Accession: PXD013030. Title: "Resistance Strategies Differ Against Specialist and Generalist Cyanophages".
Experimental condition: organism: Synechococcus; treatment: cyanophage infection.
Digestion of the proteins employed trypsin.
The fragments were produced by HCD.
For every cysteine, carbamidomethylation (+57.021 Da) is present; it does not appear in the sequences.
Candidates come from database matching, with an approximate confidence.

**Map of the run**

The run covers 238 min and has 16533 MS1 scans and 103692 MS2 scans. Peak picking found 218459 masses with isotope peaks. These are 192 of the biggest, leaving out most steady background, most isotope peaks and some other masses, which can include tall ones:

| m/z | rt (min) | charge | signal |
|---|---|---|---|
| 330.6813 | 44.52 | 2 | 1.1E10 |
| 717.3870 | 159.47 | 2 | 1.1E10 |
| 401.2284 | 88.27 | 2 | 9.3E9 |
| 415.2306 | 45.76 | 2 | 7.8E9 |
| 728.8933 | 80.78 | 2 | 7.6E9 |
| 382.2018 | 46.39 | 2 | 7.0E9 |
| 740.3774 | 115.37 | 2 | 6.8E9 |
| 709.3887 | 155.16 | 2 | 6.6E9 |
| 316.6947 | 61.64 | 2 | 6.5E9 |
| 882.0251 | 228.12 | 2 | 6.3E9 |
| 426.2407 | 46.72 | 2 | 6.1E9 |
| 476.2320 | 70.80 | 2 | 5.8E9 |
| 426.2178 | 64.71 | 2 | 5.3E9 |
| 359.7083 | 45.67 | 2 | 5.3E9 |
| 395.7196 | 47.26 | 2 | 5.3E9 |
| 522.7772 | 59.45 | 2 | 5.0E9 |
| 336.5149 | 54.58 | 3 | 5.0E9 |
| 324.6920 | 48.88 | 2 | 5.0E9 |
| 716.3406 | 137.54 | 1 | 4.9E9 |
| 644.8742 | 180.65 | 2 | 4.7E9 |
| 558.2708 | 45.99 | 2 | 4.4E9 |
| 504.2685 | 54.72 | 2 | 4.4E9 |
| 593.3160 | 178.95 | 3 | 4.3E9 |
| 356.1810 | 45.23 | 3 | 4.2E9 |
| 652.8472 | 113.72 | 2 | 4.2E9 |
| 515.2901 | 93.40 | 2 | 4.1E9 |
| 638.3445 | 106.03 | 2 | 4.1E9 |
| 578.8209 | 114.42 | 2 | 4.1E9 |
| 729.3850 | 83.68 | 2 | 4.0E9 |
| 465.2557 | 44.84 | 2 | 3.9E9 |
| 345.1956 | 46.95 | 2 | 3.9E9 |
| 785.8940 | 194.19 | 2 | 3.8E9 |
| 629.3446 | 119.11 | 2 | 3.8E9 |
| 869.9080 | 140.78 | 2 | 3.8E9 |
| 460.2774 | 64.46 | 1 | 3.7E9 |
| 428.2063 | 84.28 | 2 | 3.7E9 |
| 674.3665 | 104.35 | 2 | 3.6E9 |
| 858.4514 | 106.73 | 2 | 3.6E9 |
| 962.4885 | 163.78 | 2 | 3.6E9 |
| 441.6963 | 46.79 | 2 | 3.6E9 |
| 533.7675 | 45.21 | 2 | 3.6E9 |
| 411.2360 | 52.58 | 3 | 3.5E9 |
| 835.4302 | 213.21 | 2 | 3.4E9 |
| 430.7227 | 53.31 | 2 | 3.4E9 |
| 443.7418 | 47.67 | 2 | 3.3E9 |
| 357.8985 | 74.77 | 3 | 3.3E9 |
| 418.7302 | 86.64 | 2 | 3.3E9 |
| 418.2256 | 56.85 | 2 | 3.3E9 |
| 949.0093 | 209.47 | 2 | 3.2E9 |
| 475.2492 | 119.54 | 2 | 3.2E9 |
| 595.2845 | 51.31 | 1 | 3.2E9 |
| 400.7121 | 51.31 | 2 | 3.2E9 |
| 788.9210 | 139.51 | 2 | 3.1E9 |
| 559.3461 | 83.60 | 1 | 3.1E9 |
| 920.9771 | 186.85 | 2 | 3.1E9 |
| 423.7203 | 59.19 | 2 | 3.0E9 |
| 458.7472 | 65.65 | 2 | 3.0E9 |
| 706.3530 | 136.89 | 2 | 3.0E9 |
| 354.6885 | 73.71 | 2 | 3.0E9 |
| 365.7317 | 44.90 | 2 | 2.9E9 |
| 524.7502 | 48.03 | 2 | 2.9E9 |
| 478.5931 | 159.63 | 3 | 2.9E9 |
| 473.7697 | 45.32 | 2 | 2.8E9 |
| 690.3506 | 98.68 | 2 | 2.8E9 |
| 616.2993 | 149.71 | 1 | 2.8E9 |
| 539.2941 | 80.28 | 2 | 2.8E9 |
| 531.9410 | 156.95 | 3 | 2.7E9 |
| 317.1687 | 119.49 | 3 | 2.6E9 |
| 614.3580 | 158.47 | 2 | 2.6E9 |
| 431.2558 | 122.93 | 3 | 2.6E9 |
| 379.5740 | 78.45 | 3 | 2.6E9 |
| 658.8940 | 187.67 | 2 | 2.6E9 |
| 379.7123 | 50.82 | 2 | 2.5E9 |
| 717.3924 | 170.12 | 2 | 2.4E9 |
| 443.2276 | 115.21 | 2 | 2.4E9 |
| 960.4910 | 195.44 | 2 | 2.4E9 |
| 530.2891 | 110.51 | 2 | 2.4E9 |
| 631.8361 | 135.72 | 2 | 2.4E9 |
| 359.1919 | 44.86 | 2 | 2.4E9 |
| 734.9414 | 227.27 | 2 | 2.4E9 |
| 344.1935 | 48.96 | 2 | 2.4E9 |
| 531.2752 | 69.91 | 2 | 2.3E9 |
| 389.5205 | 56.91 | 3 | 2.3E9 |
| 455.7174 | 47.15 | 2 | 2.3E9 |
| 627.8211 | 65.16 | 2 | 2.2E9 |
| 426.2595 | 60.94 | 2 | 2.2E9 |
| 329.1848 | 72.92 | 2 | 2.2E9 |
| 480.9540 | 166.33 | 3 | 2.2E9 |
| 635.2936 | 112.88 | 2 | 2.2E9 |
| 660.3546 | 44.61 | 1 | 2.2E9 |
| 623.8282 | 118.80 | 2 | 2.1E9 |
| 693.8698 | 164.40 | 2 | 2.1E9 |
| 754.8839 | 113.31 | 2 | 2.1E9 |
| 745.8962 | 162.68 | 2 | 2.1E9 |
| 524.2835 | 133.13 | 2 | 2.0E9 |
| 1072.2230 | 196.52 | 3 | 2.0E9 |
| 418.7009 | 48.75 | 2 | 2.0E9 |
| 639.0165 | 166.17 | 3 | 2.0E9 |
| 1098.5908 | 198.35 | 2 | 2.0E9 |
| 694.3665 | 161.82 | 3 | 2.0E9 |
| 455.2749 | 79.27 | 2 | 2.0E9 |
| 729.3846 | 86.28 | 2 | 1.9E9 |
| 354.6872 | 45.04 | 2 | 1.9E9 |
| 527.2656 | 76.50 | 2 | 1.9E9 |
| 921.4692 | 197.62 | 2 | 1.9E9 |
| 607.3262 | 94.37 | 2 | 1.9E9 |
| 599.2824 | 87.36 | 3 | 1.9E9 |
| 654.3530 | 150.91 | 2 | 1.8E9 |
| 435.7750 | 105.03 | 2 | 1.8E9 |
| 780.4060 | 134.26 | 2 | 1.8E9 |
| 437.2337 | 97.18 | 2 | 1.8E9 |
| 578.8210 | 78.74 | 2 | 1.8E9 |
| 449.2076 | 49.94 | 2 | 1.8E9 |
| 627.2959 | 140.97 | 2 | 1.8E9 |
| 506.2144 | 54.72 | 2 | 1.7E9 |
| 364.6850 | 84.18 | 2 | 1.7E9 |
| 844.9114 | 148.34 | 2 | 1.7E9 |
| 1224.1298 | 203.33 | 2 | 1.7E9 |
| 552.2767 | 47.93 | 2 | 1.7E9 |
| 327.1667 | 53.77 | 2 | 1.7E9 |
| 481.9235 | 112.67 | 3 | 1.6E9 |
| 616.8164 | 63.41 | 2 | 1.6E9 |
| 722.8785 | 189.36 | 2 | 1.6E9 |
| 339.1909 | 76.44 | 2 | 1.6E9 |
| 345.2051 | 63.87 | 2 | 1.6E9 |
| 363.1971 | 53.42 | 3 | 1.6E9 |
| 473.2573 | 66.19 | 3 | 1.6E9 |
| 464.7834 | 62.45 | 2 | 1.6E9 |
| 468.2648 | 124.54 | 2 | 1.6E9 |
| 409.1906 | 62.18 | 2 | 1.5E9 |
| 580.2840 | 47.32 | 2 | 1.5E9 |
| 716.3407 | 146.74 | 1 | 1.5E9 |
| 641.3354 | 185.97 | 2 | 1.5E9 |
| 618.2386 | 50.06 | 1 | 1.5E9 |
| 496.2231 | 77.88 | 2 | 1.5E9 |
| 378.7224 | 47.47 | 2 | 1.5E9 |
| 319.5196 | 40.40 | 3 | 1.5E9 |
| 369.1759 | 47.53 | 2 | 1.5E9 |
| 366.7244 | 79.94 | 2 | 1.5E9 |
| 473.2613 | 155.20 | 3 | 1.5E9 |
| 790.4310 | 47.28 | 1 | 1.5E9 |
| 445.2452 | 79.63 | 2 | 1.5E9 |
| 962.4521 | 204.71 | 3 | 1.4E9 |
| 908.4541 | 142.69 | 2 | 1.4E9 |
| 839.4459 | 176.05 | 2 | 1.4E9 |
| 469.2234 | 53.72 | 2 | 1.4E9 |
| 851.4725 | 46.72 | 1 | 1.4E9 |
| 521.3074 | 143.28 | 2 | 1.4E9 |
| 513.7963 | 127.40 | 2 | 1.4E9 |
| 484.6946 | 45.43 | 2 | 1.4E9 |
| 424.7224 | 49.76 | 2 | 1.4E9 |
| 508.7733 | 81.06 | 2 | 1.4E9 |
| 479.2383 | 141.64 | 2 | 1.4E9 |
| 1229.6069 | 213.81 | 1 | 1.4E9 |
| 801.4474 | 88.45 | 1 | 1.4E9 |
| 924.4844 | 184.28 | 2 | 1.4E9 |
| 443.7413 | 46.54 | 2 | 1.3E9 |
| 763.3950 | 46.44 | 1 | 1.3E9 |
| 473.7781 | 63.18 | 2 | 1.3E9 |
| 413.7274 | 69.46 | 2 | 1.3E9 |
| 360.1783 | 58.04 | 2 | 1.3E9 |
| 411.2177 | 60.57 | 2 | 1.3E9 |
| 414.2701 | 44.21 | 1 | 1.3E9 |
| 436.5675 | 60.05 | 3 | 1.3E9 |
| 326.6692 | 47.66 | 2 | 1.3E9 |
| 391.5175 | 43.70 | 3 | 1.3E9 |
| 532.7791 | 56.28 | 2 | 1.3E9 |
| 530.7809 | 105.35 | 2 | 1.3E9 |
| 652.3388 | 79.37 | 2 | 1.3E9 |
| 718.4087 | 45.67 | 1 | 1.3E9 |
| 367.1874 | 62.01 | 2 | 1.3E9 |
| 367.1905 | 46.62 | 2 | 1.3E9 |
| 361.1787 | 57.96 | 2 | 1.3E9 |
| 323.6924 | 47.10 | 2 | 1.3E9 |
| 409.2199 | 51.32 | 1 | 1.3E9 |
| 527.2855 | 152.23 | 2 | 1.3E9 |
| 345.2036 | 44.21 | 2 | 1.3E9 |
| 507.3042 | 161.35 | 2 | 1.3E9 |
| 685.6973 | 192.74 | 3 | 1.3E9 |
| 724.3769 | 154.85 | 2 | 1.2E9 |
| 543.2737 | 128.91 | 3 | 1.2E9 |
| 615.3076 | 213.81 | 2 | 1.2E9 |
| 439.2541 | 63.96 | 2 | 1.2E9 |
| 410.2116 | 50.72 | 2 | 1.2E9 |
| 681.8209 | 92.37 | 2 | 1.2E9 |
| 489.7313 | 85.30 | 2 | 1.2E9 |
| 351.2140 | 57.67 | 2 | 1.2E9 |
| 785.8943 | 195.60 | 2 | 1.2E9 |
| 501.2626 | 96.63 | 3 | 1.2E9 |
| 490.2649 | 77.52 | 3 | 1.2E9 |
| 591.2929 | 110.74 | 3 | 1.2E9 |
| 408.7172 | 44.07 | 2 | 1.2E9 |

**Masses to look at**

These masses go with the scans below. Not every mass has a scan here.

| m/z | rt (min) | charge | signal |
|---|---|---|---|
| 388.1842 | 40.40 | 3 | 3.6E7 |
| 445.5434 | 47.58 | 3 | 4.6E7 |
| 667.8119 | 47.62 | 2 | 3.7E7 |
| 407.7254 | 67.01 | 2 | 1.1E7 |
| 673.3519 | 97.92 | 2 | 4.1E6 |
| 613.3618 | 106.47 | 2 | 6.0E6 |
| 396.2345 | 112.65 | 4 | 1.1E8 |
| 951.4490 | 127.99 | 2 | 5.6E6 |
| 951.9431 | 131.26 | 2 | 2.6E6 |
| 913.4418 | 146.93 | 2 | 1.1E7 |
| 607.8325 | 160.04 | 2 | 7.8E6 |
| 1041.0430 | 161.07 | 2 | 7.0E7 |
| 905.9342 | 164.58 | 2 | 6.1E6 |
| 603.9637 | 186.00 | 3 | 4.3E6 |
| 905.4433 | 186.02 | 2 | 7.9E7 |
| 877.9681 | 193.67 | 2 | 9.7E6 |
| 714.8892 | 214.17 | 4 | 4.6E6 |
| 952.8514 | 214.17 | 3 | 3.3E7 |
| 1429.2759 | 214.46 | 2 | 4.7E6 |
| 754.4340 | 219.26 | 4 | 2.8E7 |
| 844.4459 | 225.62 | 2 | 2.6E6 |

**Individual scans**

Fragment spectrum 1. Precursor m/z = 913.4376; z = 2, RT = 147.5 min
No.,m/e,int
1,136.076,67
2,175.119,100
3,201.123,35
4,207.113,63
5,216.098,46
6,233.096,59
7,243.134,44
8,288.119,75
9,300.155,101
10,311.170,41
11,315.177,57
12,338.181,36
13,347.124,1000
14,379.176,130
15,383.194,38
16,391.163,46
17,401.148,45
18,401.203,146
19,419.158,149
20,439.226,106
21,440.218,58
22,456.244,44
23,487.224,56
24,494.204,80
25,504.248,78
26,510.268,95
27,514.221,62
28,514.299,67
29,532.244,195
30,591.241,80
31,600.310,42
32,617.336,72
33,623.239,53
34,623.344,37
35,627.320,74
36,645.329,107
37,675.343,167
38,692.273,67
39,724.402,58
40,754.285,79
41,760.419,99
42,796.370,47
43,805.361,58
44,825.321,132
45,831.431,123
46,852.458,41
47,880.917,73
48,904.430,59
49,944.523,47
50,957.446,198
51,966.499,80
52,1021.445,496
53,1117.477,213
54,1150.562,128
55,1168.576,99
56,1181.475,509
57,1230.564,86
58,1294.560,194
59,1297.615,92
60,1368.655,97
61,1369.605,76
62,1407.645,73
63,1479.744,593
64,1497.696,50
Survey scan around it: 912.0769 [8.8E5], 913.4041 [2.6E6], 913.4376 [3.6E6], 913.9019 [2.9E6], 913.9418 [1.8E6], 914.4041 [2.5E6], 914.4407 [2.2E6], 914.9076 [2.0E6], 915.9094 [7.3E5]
Candidates, best first:
1. GASLEAEW(+15.99)NQTLATYR, good
Assignments:
| m/z | ion |
|---|---|
| 136.076 | imm. Y |
| 175.119 | y1 |
| 216.098 | b3 |
| 311.170 | b4-H2O |
| 338.181 | y2 |
| 439.226 | y3 |
| 440.218 | b5-H2O |
| 510.268 | y4 |
| 623.344 | y5 |
| 724.402 | y6 |
| 852.458 | y7 |
| 904.430 | parent-H2O++ |
| 966.499 | y8 |
| 1150.562 | y9-H2O |
| 1168.576 | y9 |
| 1297.615 | y10 |
| 1368.655 | y11 |
| 1497.696 | y12 |

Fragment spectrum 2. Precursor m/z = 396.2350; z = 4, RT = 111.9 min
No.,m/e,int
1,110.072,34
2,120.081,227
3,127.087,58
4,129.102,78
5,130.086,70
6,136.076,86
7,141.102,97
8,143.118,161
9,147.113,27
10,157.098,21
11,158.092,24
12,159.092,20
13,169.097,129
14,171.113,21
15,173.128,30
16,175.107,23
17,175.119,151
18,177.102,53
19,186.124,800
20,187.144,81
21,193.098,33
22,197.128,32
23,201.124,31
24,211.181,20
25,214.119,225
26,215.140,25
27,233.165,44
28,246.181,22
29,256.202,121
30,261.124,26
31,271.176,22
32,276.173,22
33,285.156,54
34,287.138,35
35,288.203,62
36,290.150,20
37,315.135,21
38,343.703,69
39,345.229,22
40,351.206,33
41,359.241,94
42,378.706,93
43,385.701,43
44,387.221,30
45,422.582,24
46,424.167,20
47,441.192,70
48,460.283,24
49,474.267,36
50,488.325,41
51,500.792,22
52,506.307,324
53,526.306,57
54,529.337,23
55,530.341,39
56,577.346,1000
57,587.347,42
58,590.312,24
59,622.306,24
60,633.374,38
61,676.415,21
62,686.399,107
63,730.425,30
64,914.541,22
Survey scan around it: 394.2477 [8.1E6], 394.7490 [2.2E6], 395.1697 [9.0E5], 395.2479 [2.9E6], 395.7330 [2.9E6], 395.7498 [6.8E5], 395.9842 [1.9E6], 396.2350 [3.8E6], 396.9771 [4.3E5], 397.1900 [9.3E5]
Candidates, best first:
1. TTLTLHAIAEVQKR via the M+1 peak, fair
Assignments:
| m/z | ion |
|---|---|
| 110.072 | imm. H |
| 158.092 | y1-NH3 |
| 175.107 | a2 |
| 175.119 | y1 |
| 351.206 | y9+++ |
| 422.582 | y11+++ |
| 460.283 | y12+++ |
| 526.306 | y9++ |
| 530.341 | y4 |
| 633.374 | y11++ |
| 730.425 | y6 |
| 914.541 | y8 |

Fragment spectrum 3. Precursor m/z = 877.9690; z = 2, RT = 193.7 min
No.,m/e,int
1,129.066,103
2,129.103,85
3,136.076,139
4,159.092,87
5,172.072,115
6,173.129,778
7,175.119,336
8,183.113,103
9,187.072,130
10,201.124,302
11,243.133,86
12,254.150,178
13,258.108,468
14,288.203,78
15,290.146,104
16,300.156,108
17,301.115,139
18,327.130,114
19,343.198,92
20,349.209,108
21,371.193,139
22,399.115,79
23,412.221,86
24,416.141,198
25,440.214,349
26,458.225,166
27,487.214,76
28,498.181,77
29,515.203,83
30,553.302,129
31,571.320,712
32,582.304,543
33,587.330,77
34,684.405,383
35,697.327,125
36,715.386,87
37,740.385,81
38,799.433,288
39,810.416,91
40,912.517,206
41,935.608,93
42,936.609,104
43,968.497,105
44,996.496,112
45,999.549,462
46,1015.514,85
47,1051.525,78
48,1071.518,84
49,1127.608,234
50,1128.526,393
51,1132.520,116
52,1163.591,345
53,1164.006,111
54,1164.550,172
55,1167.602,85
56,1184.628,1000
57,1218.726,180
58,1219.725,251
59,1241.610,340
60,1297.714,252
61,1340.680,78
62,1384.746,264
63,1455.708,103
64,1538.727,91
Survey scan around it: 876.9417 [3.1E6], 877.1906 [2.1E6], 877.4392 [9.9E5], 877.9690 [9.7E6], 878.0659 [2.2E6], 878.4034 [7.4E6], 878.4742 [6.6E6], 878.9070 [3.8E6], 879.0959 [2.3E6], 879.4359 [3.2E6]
Candidates, best first:
1. AGELSLGQSLDLPALDR, firm
Assignments:
| m/z | ion |
|---|---|
| 129.066 | b2 |
| 173.129 | internal-LS-CO |
| 175.119 | y1 |
| 183.113 | internal-LS-H2O |
| 187.072 | internal-GE |
| 201.124 | internal-LS |
| 243.133 | internal-EL |
| 258.108 | b3 |
| 290.146 | y2 |
| 300.156 | internal-GEL |
| 343.198 | a4 |
| 371.193 | b4 |
| 440.214 | b5-H2O |
| 458.225 | b5 |
| 553.302 | b6-H2O |
| 684.405 | y6 |
| 799.433 | y7 |
| 912.517 | y8 |
| 999.549 | y9 |
| 1127.608 | y10 |
| 1167.602 | b12-NH3 |
| 1184.628 | b12 |
| 1297.714 | y12 |
| 1384.746 | y13 |

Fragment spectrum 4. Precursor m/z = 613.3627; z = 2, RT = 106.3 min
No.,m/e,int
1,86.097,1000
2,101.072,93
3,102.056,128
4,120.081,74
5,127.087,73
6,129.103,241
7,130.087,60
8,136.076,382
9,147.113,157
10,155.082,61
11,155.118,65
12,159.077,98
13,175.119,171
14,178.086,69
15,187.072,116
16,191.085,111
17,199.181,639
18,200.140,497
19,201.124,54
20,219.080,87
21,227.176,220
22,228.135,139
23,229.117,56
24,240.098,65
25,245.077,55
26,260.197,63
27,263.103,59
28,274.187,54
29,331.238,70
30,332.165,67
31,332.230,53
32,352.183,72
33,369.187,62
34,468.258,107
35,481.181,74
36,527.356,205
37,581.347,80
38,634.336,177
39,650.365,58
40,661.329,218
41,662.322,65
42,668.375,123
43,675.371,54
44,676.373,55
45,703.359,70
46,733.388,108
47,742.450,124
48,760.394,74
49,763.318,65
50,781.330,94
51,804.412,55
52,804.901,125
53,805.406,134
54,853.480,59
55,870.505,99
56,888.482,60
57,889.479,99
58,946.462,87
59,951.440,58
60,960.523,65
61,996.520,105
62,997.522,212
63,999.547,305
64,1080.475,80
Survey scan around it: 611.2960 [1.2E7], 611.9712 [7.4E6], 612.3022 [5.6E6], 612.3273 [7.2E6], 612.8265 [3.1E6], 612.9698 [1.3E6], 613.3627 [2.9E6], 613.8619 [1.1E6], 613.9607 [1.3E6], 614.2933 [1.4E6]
Candidates, best first:
1. LIEQNTPVALK, firm
Assignments:
| m/z | ion |
|---|---|
| 86.097 | imm. L/I |
| 101.072 | imm. Q |
| 102.056 | imm. E |
| 129.103 | y1-H2O |
| 130.087 | y1-NH3 |
| 147.113 | y1 |
| 199.181 | a2 |
| 227.176 | b2 |
| 260.197 | y2 |
| 331.238 | y3 |
| 527.356 | y5 |
| 742.450 | y7 |
| 853.480 | y8-NH3 |
| 870.505 | y8 |
| 999.547 | y9 |
Likely co-fragmented peptide: RECYATLGEVGNSEVR (3+, m/z 613.96): y1 175.119, y2 274.187, y6 661.329, y7 760.394, b6 781.330, y9 946.462, b8 951.440, b9 1080.475

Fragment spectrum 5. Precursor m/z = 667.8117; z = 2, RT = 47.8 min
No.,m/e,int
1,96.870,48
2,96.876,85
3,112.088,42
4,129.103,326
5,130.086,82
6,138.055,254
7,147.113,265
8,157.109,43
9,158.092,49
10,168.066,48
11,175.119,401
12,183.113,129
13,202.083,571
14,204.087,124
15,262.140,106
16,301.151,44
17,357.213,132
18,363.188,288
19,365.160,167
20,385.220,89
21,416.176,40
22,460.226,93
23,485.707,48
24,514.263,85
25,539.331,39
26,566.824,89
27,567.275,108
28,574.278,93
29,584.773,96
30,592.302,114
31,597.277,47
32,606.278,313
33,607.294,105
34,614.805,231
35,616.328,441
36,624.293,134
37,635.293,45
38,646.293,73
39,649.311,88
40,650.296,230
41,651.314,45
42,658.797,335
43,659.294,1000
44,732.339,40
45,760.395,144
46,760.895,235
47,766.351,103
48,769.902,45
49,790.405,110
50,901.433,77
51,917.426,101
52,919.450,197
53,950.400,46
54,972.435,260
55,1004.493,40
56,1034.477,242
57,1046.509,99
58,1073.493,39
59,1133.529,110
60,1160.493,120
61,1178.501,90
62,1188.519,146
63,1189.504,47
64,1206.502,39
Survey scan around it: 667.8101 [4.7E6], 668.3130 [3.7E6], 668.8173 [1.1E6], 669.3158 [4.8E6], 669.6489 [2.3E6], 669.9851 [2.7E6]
Candidates, best first:
1. SNVDEGRVDTDK, firm
Assignments:
| m/z | ion |
|---|---|
| 112.088 | imm. R-NH3 |
| 129.103 | y1-H2O |
| 130.086 | y1-NH3 |
| 147.113 | y1 |
| 202.083 | b2 |
| 262.140 | y2 |
| 301.151 | b3 |
| 363.188 | y3 |
| 416.176 | b4 |
| 460.226 | y8++ |
| 567.275 | y10++ |
| 624.293 | y11++ |
| 659.294 | parent-NH3++ |
| 790.405 | y7 |
| 901.433 | y8-H2O |
| 919.450 | y8 |
| 972.435 | b9 |
| 1034.477 | y9 |
| 1073.493 | b10 |
| 1133.529 | y10 |
| 1188.519 | b11 |

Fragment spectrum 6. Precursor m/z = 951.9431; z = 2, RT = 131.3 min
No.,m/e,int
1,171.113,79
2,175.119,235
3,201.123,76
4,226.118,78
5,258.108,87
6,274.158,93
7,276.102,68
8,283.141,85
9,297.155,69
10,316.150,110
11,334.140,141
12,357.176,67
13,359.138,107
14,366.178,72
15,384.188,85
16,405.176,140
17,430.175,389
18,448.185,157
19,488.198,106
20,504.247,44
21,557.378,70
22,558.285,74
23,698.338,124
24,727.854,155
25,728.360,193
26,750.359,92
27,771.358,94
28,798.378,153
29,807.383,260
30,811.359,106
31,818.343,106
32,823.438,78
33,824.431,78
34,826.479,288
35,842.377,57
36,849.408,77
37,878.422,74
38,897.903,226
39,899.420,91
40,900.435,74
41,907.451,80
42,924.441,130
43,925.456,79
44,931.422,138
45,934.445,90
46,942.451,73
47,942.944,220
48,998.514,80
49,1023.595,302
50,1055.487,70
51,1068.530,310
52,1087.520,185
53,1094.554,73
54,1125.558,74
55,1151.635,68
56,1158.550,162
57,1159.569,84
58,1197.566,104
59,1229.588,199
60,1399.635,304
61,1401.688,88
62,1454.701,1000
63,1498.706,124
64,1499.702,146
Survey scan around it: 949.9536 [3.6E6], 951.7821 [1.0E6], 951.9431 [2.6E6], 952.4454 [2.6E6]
Candidates, best first:
1. FDAAVN(+0.98)SEPSLTGTSSYR, good
Assignments:
| m/z | ion |
|---|---|
| 175.119 | y1 |
| 258.108 | internal-DAA |
| 334.140 | b3 |
| 357.176 | internal-DAAV |
| 405.176 | b4 |
| 504.247 | b5 |
| 771.358 | y7 |
| 942.944 | parent-H2O++ |
| 1068.530 | y10 |
| 1197.566 | y11 |
| 1399.635 | y13 |
| 1498.706 | y14 |
| 1499.702 | y14 M+1 |

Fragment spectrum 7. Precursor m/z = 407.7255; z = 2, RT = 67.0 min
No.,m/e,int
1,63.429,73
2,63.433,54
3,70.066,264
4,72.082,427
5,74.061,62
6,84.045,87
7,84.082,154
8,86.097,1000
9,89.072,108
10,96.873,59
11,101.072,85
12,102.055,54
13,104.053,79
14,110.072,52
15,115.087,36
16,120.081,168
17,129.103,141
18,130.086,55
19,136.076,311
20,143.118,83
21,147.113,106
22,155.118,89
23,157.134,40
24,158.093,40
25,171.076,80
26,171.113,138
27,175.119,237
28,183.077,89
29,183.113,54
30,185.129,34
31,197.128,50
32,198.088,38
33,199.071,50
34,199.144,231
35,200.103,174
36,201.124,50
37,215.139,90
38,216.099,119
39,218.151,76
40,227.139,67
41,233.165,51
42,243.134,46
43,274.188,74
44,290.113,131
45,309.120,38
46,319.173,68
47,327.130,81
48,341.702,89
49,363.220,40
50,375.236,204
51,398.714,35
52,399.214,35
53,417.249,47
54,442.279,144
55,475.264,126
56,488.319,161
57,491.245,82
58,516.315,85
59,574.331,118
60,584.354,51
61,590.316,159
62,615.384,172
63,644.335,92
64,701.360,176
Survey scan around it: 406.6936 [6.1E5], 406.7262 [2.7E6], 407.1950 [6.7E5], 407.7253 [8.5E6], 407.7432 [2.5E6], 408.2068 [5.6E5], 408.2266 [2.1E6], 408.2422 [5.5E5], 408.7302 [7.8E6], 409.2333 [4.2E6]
Candidates, best first:
1. LGSDGPLR, firm
Assignments:
| m/z | ion |
|---|---|
| 70.066 | imm. P |
| 86.097 | imm. L/I |
| 143.118 | a2 |
| 158.093 | y1-NH3 |
| 171.113 | b2 |
| 175.119 | y1 |
| 399.214 | parent-NH3++ |
| 442.279 | y4 |
| 644.335 | y6 |
| 701.360 | y7 |

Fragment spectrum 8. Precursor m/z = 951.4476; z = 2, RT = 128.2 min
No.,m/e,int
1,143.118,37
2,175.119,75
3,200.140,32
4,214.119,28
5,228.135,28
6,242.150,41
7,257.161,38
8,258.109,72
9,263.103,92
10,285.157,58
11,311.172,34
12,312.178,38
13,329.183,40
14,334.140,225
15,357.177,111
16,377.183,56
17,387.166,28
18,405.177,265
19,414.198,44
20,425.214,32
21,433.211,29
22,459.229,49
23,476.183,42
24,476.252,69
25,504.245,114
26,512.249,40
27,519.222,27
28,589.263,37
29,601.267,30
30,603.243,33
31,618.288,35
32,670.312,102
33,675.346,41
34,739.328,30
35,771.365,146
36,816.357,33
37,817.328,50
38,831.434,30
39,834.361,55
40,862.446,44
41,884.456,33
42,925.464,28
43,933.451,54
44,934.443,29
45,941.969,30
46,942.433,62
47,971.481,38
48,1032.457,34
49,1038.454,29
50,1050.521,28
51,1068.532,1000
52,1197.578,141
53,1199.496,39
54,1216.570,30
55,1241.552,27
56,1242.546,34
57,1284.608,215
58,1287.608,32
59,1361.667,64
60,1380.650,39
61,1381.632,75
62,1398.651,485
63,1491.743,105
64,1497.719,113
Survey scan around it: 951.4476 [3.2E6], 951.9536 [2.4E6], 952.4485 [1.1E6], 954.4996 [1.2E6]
Against scan 6, this peptide measures about 0.99 Da lighter. The peaks in common include that scan's b3, b4, b5, y1, y7, y10 and y11. Moved by the same mass: scan 6's y13 to 1398.651, y14 to 1497.719.
Candidates, best first:
1. FDAAVNSEPSLTGTSSYR, firm
Assignments:
| m/z | ion |
|---|---|
| 175.119 | y1 |
| 214.119 | internal-VN |
| 242.150 | internal-AAV |
| 258.109 | internal-DAA |
| 263.103 | b2 |
| 285.157 | internal-AVN |
| 334.140 | b3 |
| 357.177 | internal-DAAV |
| 377.183 | a4 |
| 387.166 | b4-H2O |
| 405.177 | b4 |
| 425.214 | y3 |
| 476.252 | a5 |
| 504.245 | b5 |
| 512.249 | y4 |
| 601.267 | b6-NH3 |
| 618.288 | b6 |
| 670.312 | y6 |
| 771.365 | y7 |
| 816.357 | b8-H2O |
| 834.361 | b8 |
| 884.456 | y8 |
| 971.481 | y9 |
| 1050.521 | y10-H2O |
| 1068.532 | y10 |
| 1197.578 | y11 |
| 1284.608 | y12 |
| 1380.650 | y13-H2O |
| 1381.632 | y13-NH3 |
| 1398.651 | y13 |
| 1497.719 | y14 |

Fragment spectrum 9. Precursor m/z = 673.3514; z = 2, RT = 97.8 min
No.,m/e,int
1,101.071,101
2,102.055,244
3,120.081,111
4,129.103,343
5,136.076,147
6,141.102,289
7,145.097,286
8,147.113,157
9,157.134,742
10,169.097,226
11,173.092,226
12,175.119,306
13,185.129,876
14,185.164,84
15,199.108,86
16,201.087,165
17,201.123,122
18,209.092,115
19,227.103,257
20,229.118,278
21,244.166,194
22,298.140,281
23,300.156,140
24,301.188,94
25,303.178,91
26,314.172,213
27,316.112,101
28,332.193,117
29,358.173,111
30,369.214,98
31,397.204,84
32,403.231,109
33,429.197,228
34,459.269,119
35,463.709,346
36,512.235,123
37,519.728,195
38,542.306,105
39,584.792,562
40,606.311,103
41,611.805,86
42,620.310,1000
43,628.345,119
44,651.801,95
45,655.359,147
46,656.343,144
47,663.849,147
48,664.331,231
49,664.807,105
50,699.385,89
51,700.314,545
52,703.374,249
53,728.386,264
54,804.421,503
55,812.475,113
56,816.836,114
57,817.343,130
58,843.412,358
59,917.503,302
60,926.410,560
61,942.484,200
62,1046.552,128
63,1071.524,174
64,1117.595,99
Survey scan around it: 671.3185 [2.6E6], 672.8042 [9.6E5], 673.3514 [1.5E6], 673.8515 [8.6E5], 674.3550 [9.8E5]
Candidates, best first:
1. LDAELTSNVAGQK, firm
Assignments:
| m/z | ion |
|---|---|
| 101.071 | imm. Q |
| 102.055 | imm. E |
| 129.103 | y1-H2O |
| 147.113 | y1 |
| 201.123 | a2 |
| 229.118 | b2 |
| 300.156 | b3 |
| 332.193 | y3 |
| 403.231 | y4 |
| 429.197 | b4 |
| 703.374 | y7 |
| 804.421 | y8 |
| 917.503 | y9 |
| 1046.552 | y10 |
| 1071.524 | b11 |
| 1117.595 | y11 |

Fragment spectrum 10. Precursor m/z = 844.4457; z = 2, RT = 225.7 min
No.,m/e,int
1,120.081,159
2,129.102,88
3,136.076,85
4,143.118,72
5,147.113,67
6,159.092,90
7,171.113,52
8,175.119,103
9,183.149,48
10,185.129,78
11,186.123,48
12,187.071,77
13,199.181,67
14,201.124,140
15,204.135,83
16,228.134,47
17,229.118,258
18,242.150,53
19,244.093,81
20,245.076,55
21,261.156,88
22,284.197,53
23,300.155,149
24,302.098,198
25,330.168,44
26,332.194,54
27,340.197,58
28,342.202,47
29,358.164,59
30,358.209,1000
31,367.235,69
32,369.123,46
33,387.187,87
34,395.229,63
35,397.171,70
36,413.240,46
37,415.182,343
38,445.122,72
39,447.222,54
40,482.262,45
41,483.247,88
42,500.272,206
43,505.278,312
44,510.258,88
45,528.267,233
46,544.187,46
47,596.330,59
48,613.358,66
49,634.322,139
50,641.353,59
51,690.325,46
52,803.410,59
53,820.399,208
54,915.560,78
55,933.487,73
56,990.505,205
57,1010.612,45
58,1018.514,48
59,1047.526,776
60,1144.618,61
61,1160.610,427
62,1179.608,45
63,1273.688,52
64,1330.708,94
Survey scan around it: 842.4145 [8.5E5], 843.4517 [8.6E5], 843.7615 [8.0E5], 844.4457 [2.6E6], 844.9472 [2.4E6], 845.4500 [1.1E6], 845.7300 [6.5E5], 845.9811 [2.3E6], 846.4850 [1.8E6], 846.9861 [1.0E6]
Candidates, best first:
1. LDEGLLGGLWEFPGGK, good
Assignments:
| m/z | ion |
|---|---|
| 120.081 | imm. F |
| 129.102 | y1-H2O |
| 143.118 | internal-GL-CO |
| 147.113 | y1 |
| 159.092 | imm. W |
| 171.113 | internal-GL |
| 186.123 | y2-H2O |
| 187.071 | internal-EG |
| 201.124 | a2 |
| 204.135 | y2 |
| 228.134 | internal-LGG |
| 229.118 | b2 |
| 245.076 | internal-DE |
| 261.156 | y3 |
| 284.197 | internal-GLL |
| 300.155 | internal-EGL |
| 302.098 | internal-DEG |
| 330.168 | a3 |
| 340.197 | y4-H2O |
| 358.164 | b3 |
| 358.209 | y4 |
| 387.187 | a4 |
| 397.171 | b4-H2O |
| 413.240 | internal-EGLL |
| 415.182 | b4 |
| 500.272 | a5 |
| 505.278 | y5 |
| 510.258 | b5-H2O |
| 528.267 | b5 |
| 613.358 | a6 |
| 634.322 | y6 |
| 641.353 | b6 |
| 820.399 | y7 |
| 933.487 | y8 |
| 990.505 | y9 |
| 1047.526 | y10 |
| 1160.610 | y11 |
| 1273.688 | y12 |
| 1330.708 | y13 |

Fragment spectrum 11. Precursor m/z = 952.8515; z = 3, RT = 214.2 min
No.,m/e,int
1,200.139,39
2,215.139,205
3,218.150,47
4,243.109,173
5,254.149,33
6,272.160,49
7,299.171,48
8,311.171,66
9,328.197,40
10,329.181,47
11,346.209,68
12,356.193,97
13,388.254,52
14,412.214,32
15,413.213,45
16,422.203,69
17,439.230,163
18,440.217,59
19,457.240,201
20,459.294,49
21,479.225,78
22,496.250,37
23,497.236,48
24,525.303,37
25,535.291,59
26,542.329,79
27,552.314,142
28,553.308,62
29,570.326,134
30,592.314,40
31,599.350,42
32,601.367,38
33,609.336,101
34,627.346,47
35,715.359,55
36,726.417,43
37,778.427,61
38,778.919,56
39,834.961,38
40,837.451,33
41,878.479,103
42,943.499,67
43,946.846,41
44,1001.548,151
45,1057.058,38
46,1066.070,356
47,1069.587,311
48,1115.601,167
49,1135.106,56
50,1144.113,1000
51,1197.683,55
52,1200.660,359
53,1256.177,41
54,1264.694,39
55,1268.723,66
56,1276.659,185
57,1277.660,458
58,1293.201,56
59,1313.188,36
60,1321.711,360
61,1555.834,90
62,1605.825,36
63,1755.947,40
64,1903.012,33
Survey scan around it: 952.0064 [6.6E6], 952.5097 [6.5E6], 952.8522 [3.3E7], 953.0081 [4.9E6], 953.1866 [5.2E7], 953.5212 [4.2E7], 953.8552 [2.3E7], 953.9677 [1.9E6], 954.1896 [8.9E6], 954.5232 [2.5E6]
Candidates, best first:
1. TLGGQIGVEVFSLGTEAKPEEIAAAGLAK, firm
Assignments:
| m/z | ion |
|---|---|
| 200.139 | y2-H2O |
| 215.139 | b2 |
| 218.150 | y2 |
| 243.109 | internal-GGQ |
| 254.149 | b3-H2O |
| 272.160 | b3 |
| 299.171 | internal-GQI |
| 311.171 | b4-H2O |
| 329.181 | b4 |
| 356.193 | internal-LGGQ |
| 388.254 | y4 |
| 439.230 | b5-H2O |
| 440.217 | b5-NH3 |
| 457.240 | b5 |
| 459.294 | y5 |
| 542.329 | a6 |
| 552.314 | b6-H2O |
| 570.326 | b6 |
| 599.350 | y12++ |
| 601.367 | y7 |
| 609.336 | b7-H2O |
| 627.346 | b7 |
| 726.417 | b8 |
| 778.427 | y16++ |
| 834.961 | y17++ |
| 837.451 | b9-H2O |
| 878.479 | y18++ |
| 943.499 | y19-NH3++ |
| 946.846 | parent-H2O+++ |
| 1001.548 | y20++ |
| 1057.058 | y21-H2O++ |
| 1066.070 | y21++ |
| 1069.587 | y11 |
| 1115.601 | y22++ |
| 1135.106 | y23-H2O++ |
| 1144.113 | y23++ |
| 1197.683 | y12 |
| 1200.660 | y24++ |
| 1256.177 | y25-NH3++ |
| 1264.694 | y25++ |
| 1268.723 | y13 |
| 1293.201 | y26++ |
| 1313.188 | y27-NH3++ |
| 1321.711 | y27++ |
| 1555.834 | y16 |
| 1755.947 | y18 |
| 1903.012 | y19 |

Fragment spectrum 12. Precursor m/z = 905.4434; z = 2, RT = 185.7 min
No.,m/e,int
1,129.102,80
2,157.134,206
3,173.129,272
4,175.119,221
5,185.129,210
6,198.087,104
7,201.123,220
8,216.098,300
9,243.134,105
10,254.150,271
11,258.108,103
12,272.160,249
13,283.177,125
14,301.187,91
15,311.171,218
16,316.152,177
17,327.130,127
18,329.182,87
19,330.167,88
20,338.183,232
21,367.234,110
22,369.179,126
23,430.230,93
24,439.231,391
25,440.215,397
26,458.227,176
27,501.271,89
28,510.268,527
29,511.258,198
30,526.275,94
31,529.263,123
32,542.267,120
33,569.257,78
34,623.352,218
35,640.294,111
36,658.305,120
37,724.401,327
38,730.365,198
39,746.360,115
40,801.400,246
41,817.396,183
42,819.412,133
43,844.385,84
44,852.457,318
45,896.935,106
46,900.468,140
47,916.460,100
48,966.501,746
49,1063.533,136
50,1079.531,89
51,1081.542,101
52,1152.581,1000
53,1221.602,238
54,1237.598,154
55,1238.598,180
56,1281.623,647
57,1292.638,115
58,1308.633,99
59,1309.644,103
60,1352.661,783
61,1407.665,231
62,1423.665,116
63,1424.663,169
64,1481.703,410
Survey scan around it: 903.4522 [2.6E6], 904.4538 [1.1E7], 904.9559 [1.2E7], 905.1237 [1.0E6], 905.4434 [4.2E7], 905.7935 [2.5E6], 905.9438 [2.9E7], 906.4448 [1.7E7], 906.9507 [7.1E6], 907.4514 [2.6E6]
Relative to scan 1, this peptide measures about 15.99 Da lighter. Recurring here: that scan's y1, y2, y3, y4, y5, y6, y7 and y8. Shifted by that mass: scan 1's y9 to 1152.581, y10 to 1281.623, y11 to 1352.661, y12 to 1481.703.
Candidates, best first:
1. GASLEAEWNQTLATYR, firm
Assignments:
| m/z | ion |
|---|---|
| 157.134 | internal-LA-CO |
| 173.129 | internal-SL-CO |
| 175.119 | y1 |
| 185.129 | internal-LA |
| 198.087 | b3-H2O |
| 201.123 | internal-SL |
| 216.098 | b3 |
| 243.134 | internal-LE |
| 254.150 | internal-ASL-H2O |
| 272.160 | internal-ASL |
| 301.187 | a4 |
| 311.171 | b4-H2O |
| 329.182 | b4 |
| 330.167 | internal-SLE |
| 338.183 | y2 |
| 430.230 | a5 |
| 439.231 | y3 |
| 440.215 | b5-H2O |
| 458.227 | b5 |
| 501.271 | a6 |
| 510.268 | y4 |
| 529.263 | b6 |
| 623.352 | y5 |
| 640.294 | b7-H2O |
| 658.305 | b7 |
| 724.401 | y6 |
| 844.385 | b8 |
| 852.457 | y7 |
| 896.935 | parent-NH3++ |
| 966.501 | y8 |
| 1152.581 | y9 |
| 1281.623 | y10 |
| 1352.661 | y11 |
| 1481.703 | y12 |

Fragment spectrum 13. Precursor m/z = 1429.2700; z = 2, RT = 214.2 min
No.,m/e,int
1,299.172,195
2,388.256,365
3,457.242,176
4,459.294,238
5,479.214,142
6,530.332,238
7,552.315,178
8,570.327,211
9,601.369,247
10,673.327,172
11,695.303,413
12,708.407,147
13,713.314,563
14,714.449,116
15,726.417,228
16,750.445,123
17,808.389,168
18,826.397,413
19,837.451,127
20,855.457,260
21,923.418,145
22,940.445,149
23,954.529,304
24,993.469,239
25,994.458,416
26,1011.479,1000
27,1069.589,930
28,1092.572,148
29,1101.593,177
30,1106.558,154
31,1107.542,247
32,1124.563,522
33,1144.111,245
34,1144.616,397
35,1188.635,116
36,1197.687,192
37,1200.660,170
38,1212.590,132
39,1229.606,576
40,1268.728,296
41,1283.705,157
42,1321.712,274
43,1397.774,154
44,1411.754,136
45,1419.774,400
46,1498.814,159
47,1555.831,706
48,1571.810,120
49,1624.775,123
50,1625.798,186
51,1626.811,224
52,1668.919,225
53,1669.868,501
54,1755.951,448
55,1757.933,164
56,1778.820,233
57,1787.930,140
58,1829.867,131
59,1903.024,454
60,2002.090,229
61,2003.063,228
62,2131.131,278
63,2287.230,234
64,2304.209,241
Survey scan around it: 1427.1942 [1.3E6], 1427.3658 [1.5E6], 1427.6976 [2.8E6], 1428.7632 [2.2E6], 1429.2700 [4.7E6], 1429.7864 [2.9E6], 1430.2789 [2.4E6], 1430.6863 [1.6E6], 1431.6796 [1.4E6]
Candidates, best first:
1. TLGGQIGVEVFSLGTEAKPEEIAAAGLAK via the M+1 peak, firm
Assignments:
| m/z | ion |
|---|---|
| 299.172 | internal-GQI |
| 388.256 | y4 |
| 457.242 | b5 |
| 459.294 | y5 |
| 530.332 | y6 |
| 552.315 | b6-H2O |
| 570.327 | b6 |
| 601.369 | y7 |
| 708.407 | b8-H2O |
| 714.449 | y8 |
| 726.417 | b8 |
| 837.451 | b9-H2O |
| 855.457 | b9 |
| 954.529 | b10 |
| 1069.589 | y11 |
| 1101.593 | b11 |
| 1144.111 | y23++ |
| 1144.616 | y23++ M+1 |
| 1188.635 | b12 |
| 1197.687 | y12 |
| 1200.660 | y24++ |
| 1268.728 | y13 |
| 1283.705 | b13-H2O |
| 1321.712 | y27++ |
| 1397.774 | y14 |
| 1419.774 | parent-H2O++ |
| 1498.814 | y15 |
| 1555.831 | y16 |
| 1571.810 | b16-NH3 |
| 1668.919 | y17 |
| 1755.951 | y18 |
| 1903.024 | y19 |
| 2002.090 | y20 |
| 2131.131 | y21 |
| 2287.230 | y23 |

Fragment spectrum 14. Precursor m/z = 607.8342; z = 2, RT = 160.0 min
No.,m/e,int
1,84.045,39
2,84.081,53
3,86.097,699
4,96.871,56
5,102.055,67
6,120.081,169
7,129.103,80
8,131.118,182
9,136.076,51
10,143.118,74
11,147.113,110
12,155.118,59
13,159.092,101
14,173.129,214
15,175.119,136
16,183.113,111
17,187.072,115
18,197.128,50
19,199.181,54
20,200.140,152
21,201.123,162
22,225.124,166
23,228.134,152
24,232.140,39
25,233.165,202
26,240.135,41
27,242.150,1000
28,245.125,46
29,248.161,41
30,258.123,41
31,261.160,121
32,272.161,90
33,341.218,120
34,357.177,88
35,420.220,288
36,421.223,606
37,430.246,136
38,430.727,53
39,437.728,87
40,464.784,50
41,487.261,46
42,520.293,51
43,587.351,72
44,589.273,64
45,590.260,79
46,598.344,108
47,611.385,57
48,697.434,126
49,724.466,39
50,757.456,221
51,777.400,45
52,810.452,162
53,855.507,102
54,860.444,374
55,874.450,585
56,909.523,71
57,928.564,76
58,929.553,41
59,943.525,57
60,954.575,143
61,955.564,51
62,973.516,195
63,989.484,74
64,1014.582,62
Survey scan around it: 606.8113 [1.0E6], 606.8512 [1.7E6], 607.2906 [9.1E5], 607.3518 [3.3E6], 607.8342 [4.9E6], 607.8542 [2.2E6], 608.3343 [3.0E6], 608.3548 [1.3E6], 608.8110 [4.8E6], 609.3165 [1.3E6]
Candidates, best first:
1. LQVPSM(+15.99)LPWK, firm
Assignments:
| m/z | ion |
|---|---|
| 84.045 | imm. Q-NH3 |
| 84.081 | imm. K-NH3 |
| 86.097 | imm. L/I |
| 129.103 | y1-H2O |
| 147.113 | y1 |
| 159.092 | imm. W |
| 225.124 | b2-NH3 |
| 242.150 | b2 |
| 341.218 | b3 |
| 430.246 | y3 |
| 437.728 | y7++ |
| 487.261 | y8++ |
| 777.400 | y6 |
| 810.452 | y7-CH4SO |
| 874.450 | y7 |
| 909.523 | y8-CH4SO |
| 973.516 | y8 |

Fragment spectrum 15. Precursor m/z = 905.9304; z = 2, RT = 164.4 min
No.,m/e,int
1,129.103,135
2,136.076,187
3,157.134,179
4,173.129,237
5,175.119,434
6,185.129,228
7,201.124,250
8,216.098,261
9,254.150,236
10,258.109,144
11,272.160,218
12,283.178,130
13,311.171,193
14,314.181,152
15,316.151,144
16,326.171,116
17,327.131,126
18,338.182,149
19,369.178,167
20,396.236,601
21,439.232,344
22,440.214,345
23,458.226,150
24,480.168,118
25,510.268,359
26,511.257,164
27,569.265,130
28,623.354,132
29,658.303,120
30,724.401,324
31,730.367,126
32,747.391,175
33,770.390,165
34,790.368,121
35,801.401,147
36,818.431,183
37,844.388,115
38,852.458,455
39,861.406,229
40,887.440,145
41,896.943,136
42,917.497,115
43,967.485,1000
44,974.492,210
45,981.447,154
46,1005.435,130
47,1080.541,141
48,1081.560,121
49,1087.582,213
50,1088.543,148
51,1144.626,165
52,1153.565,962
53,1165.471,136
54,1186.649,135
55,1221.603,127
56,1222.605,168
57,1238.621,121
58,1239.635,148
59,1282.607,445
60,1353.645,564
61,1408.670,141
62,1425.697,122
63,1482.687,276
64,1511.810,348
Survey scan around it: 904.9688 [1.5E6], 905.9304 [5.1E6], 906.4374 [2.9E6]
Compared with scan 12, the neutral mass is about 0.97 Da heavier. The peaks in common include that scan's b8, y1, y2, y3, y4, y5, y6 and y7. Shifted by that mass: scan 12's y8 to 967.485, y9 to 1153.565, y10 to 1282.607, y11 to 1353.645, y12 to 1482.687.
Candidates, best first:
1. GASLEAEWN(+0.98)QTLATYR, good
Assignments:
| m/z | ion |
|---|---|
| 136.076 | imm. Y |
| 157.134 | internal-LA-CO |
| 173.129 | internal-SL-CO |
| 175.119 | y1 |
| 185.129 | internal-LA |
| 201.124 | internal-SL |
| 216.098 | b3 |
| 254.150 | internal-ASL-H2O |
| 272.160 | internal-ASL |
| 311.171 | b4-H2O |
| 338.182 | y2 |
| 439.232 | y3 |
| 440.214 | b5-H2O |
| 458.226 | b5 |
| 510.268 | y4 |
| 511.257 | b6-H2O |
| 623.354 | y5 |
| 658.303 | b7 |
| 724.401 | y6 |
| 844.388 | b8 |
| 852.458 | y7 |
| 967.485 | y8 |
| 1153.565 | y9 |
| 1282.607 | y10 |
| 1353.645 | y11 |
| 1482.687 | y12 |

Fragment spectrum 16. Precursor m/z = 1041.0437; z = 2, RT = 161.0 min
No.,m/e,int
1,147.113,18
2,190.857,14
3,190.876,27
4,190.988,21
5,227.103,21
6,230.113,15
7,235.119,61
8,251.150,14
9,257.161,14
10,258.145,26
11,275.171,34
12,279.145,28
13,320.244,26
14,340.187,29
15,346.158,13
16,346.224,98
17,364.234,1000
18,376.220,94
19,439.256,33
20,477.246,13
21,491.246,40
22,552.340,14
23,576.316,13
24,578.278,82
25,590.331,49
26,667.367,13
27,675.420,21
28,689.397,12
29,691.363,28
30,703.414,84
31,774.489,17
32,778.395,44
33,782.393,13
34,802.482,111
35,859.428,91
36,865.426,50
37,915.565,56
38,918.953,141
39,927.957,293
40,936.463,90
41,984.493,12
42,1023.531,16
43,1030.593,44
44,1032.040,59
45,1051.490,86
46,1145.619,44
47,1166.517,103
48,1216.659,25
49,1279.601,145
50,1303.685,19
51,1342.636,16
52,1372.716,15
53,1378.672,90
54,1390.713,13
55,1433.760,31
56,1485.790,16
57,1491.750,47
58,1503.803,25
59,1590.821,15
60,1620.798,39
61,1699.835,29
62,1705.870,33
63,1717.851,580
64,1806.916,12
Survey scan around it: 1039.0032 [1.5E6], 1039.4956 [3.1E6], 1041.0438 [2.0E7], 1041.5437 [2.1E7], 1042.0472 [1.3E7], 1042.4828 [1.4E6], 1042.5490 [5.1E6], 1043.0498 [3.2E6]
Candidates, best first:
1. LLHPELVIDDASSLSDTQK, firm
Assignments:
| m/z | ion |
|---|---|
| 147.113 | y1 |
| 227.103 | internal-PE |
| 230.113 | internal-TQ |
| 235.119 | internal-HP |
| 251.150 | internal-LH |
| 257.161 | y2-H2O |
| 258.145 | y2-NH3 |
| 275.171 | y2 |
| 340.187 | internal-PEL |
| 346.224 | b3-H2O |
| 364.234 | b3 |
| 376.220 | y3 |
| 439.256 | internal-PELV |
| 477.246 | internal-LHPE |
| 491.246 | y4 |
| 552.340 | internal-PELVI |
| 578.278 | y5 |
| 590.331 | b5 |
| 667.367 | internal-PELVID |
| 675.420 | a6 |
| 691.363 | y6 |
| 703.414 | b6 |
| 774.489 | a7 |
| 778.395 | y7 |
| 802.482 | b7 |
| 859.428 | y16++ |
| 865.426 | y8 |
| 915.565 | b8 |
| 918.953 | y17-H2O++ |
| 927.957 | y17++ |
| 936.463 | y9 |
| 984.493 | y18++ |
| 1030.593 | b9 |
| 1032.040 | parent-H2O++ |
| 1051.490 | y10 |
| 1145.619 | b10 |
| 1166.517 | y11 |
| 1216.659 | b11 |
| 1279.601 | y12 |
| 1303.685 | b12 |
| 1372.716 | b13-H2O |
| 1378.672 | y13 |
| 1390.713 | b13 |
| 1485.790 | b14-H2O |
| 1491.750 | y14 |
| 1503.803 | b14 |
| 1620.798 | y15 |
| 1699.835 | y16-H2O |
| 1705.870 | b16 |
| 1717.851 | y16 |
| 1806.916 | b17 |

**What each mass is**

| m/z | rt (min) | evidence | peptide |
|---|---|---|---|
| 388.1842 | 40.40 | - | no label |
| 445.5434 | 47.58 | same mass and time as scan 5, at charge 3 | SNVDEGRVDTDK |
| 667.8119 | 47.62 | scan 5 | SNVDEGRVDTDK |
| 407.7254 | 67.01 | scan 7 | LGSDGPLR |
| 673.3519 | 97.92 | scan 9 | LDAELTSNVAGQK |
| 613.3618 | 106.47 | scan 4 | LIEQNTPVALK |
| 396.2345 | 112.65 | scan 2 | TTLTLHAIAEVQKR via the M+1 peak (uncertain) |
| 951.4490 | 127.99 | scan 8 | FDAAVNSEPSLTGTSSYR |
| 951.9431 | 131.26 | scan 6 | FDAAVN(+0.98)SEPSLTGTSSYR |
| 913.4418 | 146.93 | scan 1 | GASLEAEW(+15.99)NQTLATYR |
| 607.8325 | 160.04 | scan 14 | LQVPSM(+15.99)LPWK |
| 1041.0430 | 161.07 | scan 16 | LLHPELVIDDASSLSDTQK |
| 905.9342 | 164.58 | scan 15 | GASLEAEWN(+0.98)QTLATYR |
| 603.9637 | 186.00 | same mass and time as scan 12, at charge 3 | GASLEAEWNQTLATYR |
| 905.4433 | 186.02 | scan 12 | GASLEAEWNQTLATYR |
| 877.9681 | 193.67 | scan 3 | AGELSLGQSLDLPALDR |
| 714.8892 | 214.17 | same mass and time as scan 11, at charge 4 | TLGGQIGVEVFSLGTEAKPEEIAAAGLAK |
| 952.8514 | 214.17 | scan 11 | TLGGQIGVEVFSLGTEAKPEEIAAAGLAK |
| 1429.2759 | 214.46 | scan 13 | TLGGQIGVEVFSLGTEAKPEEIAAAGLAK via the M+1 peak |
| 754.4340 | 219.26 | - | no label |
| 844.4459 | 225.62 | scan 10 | LDEGLLGGLWEFPGGK |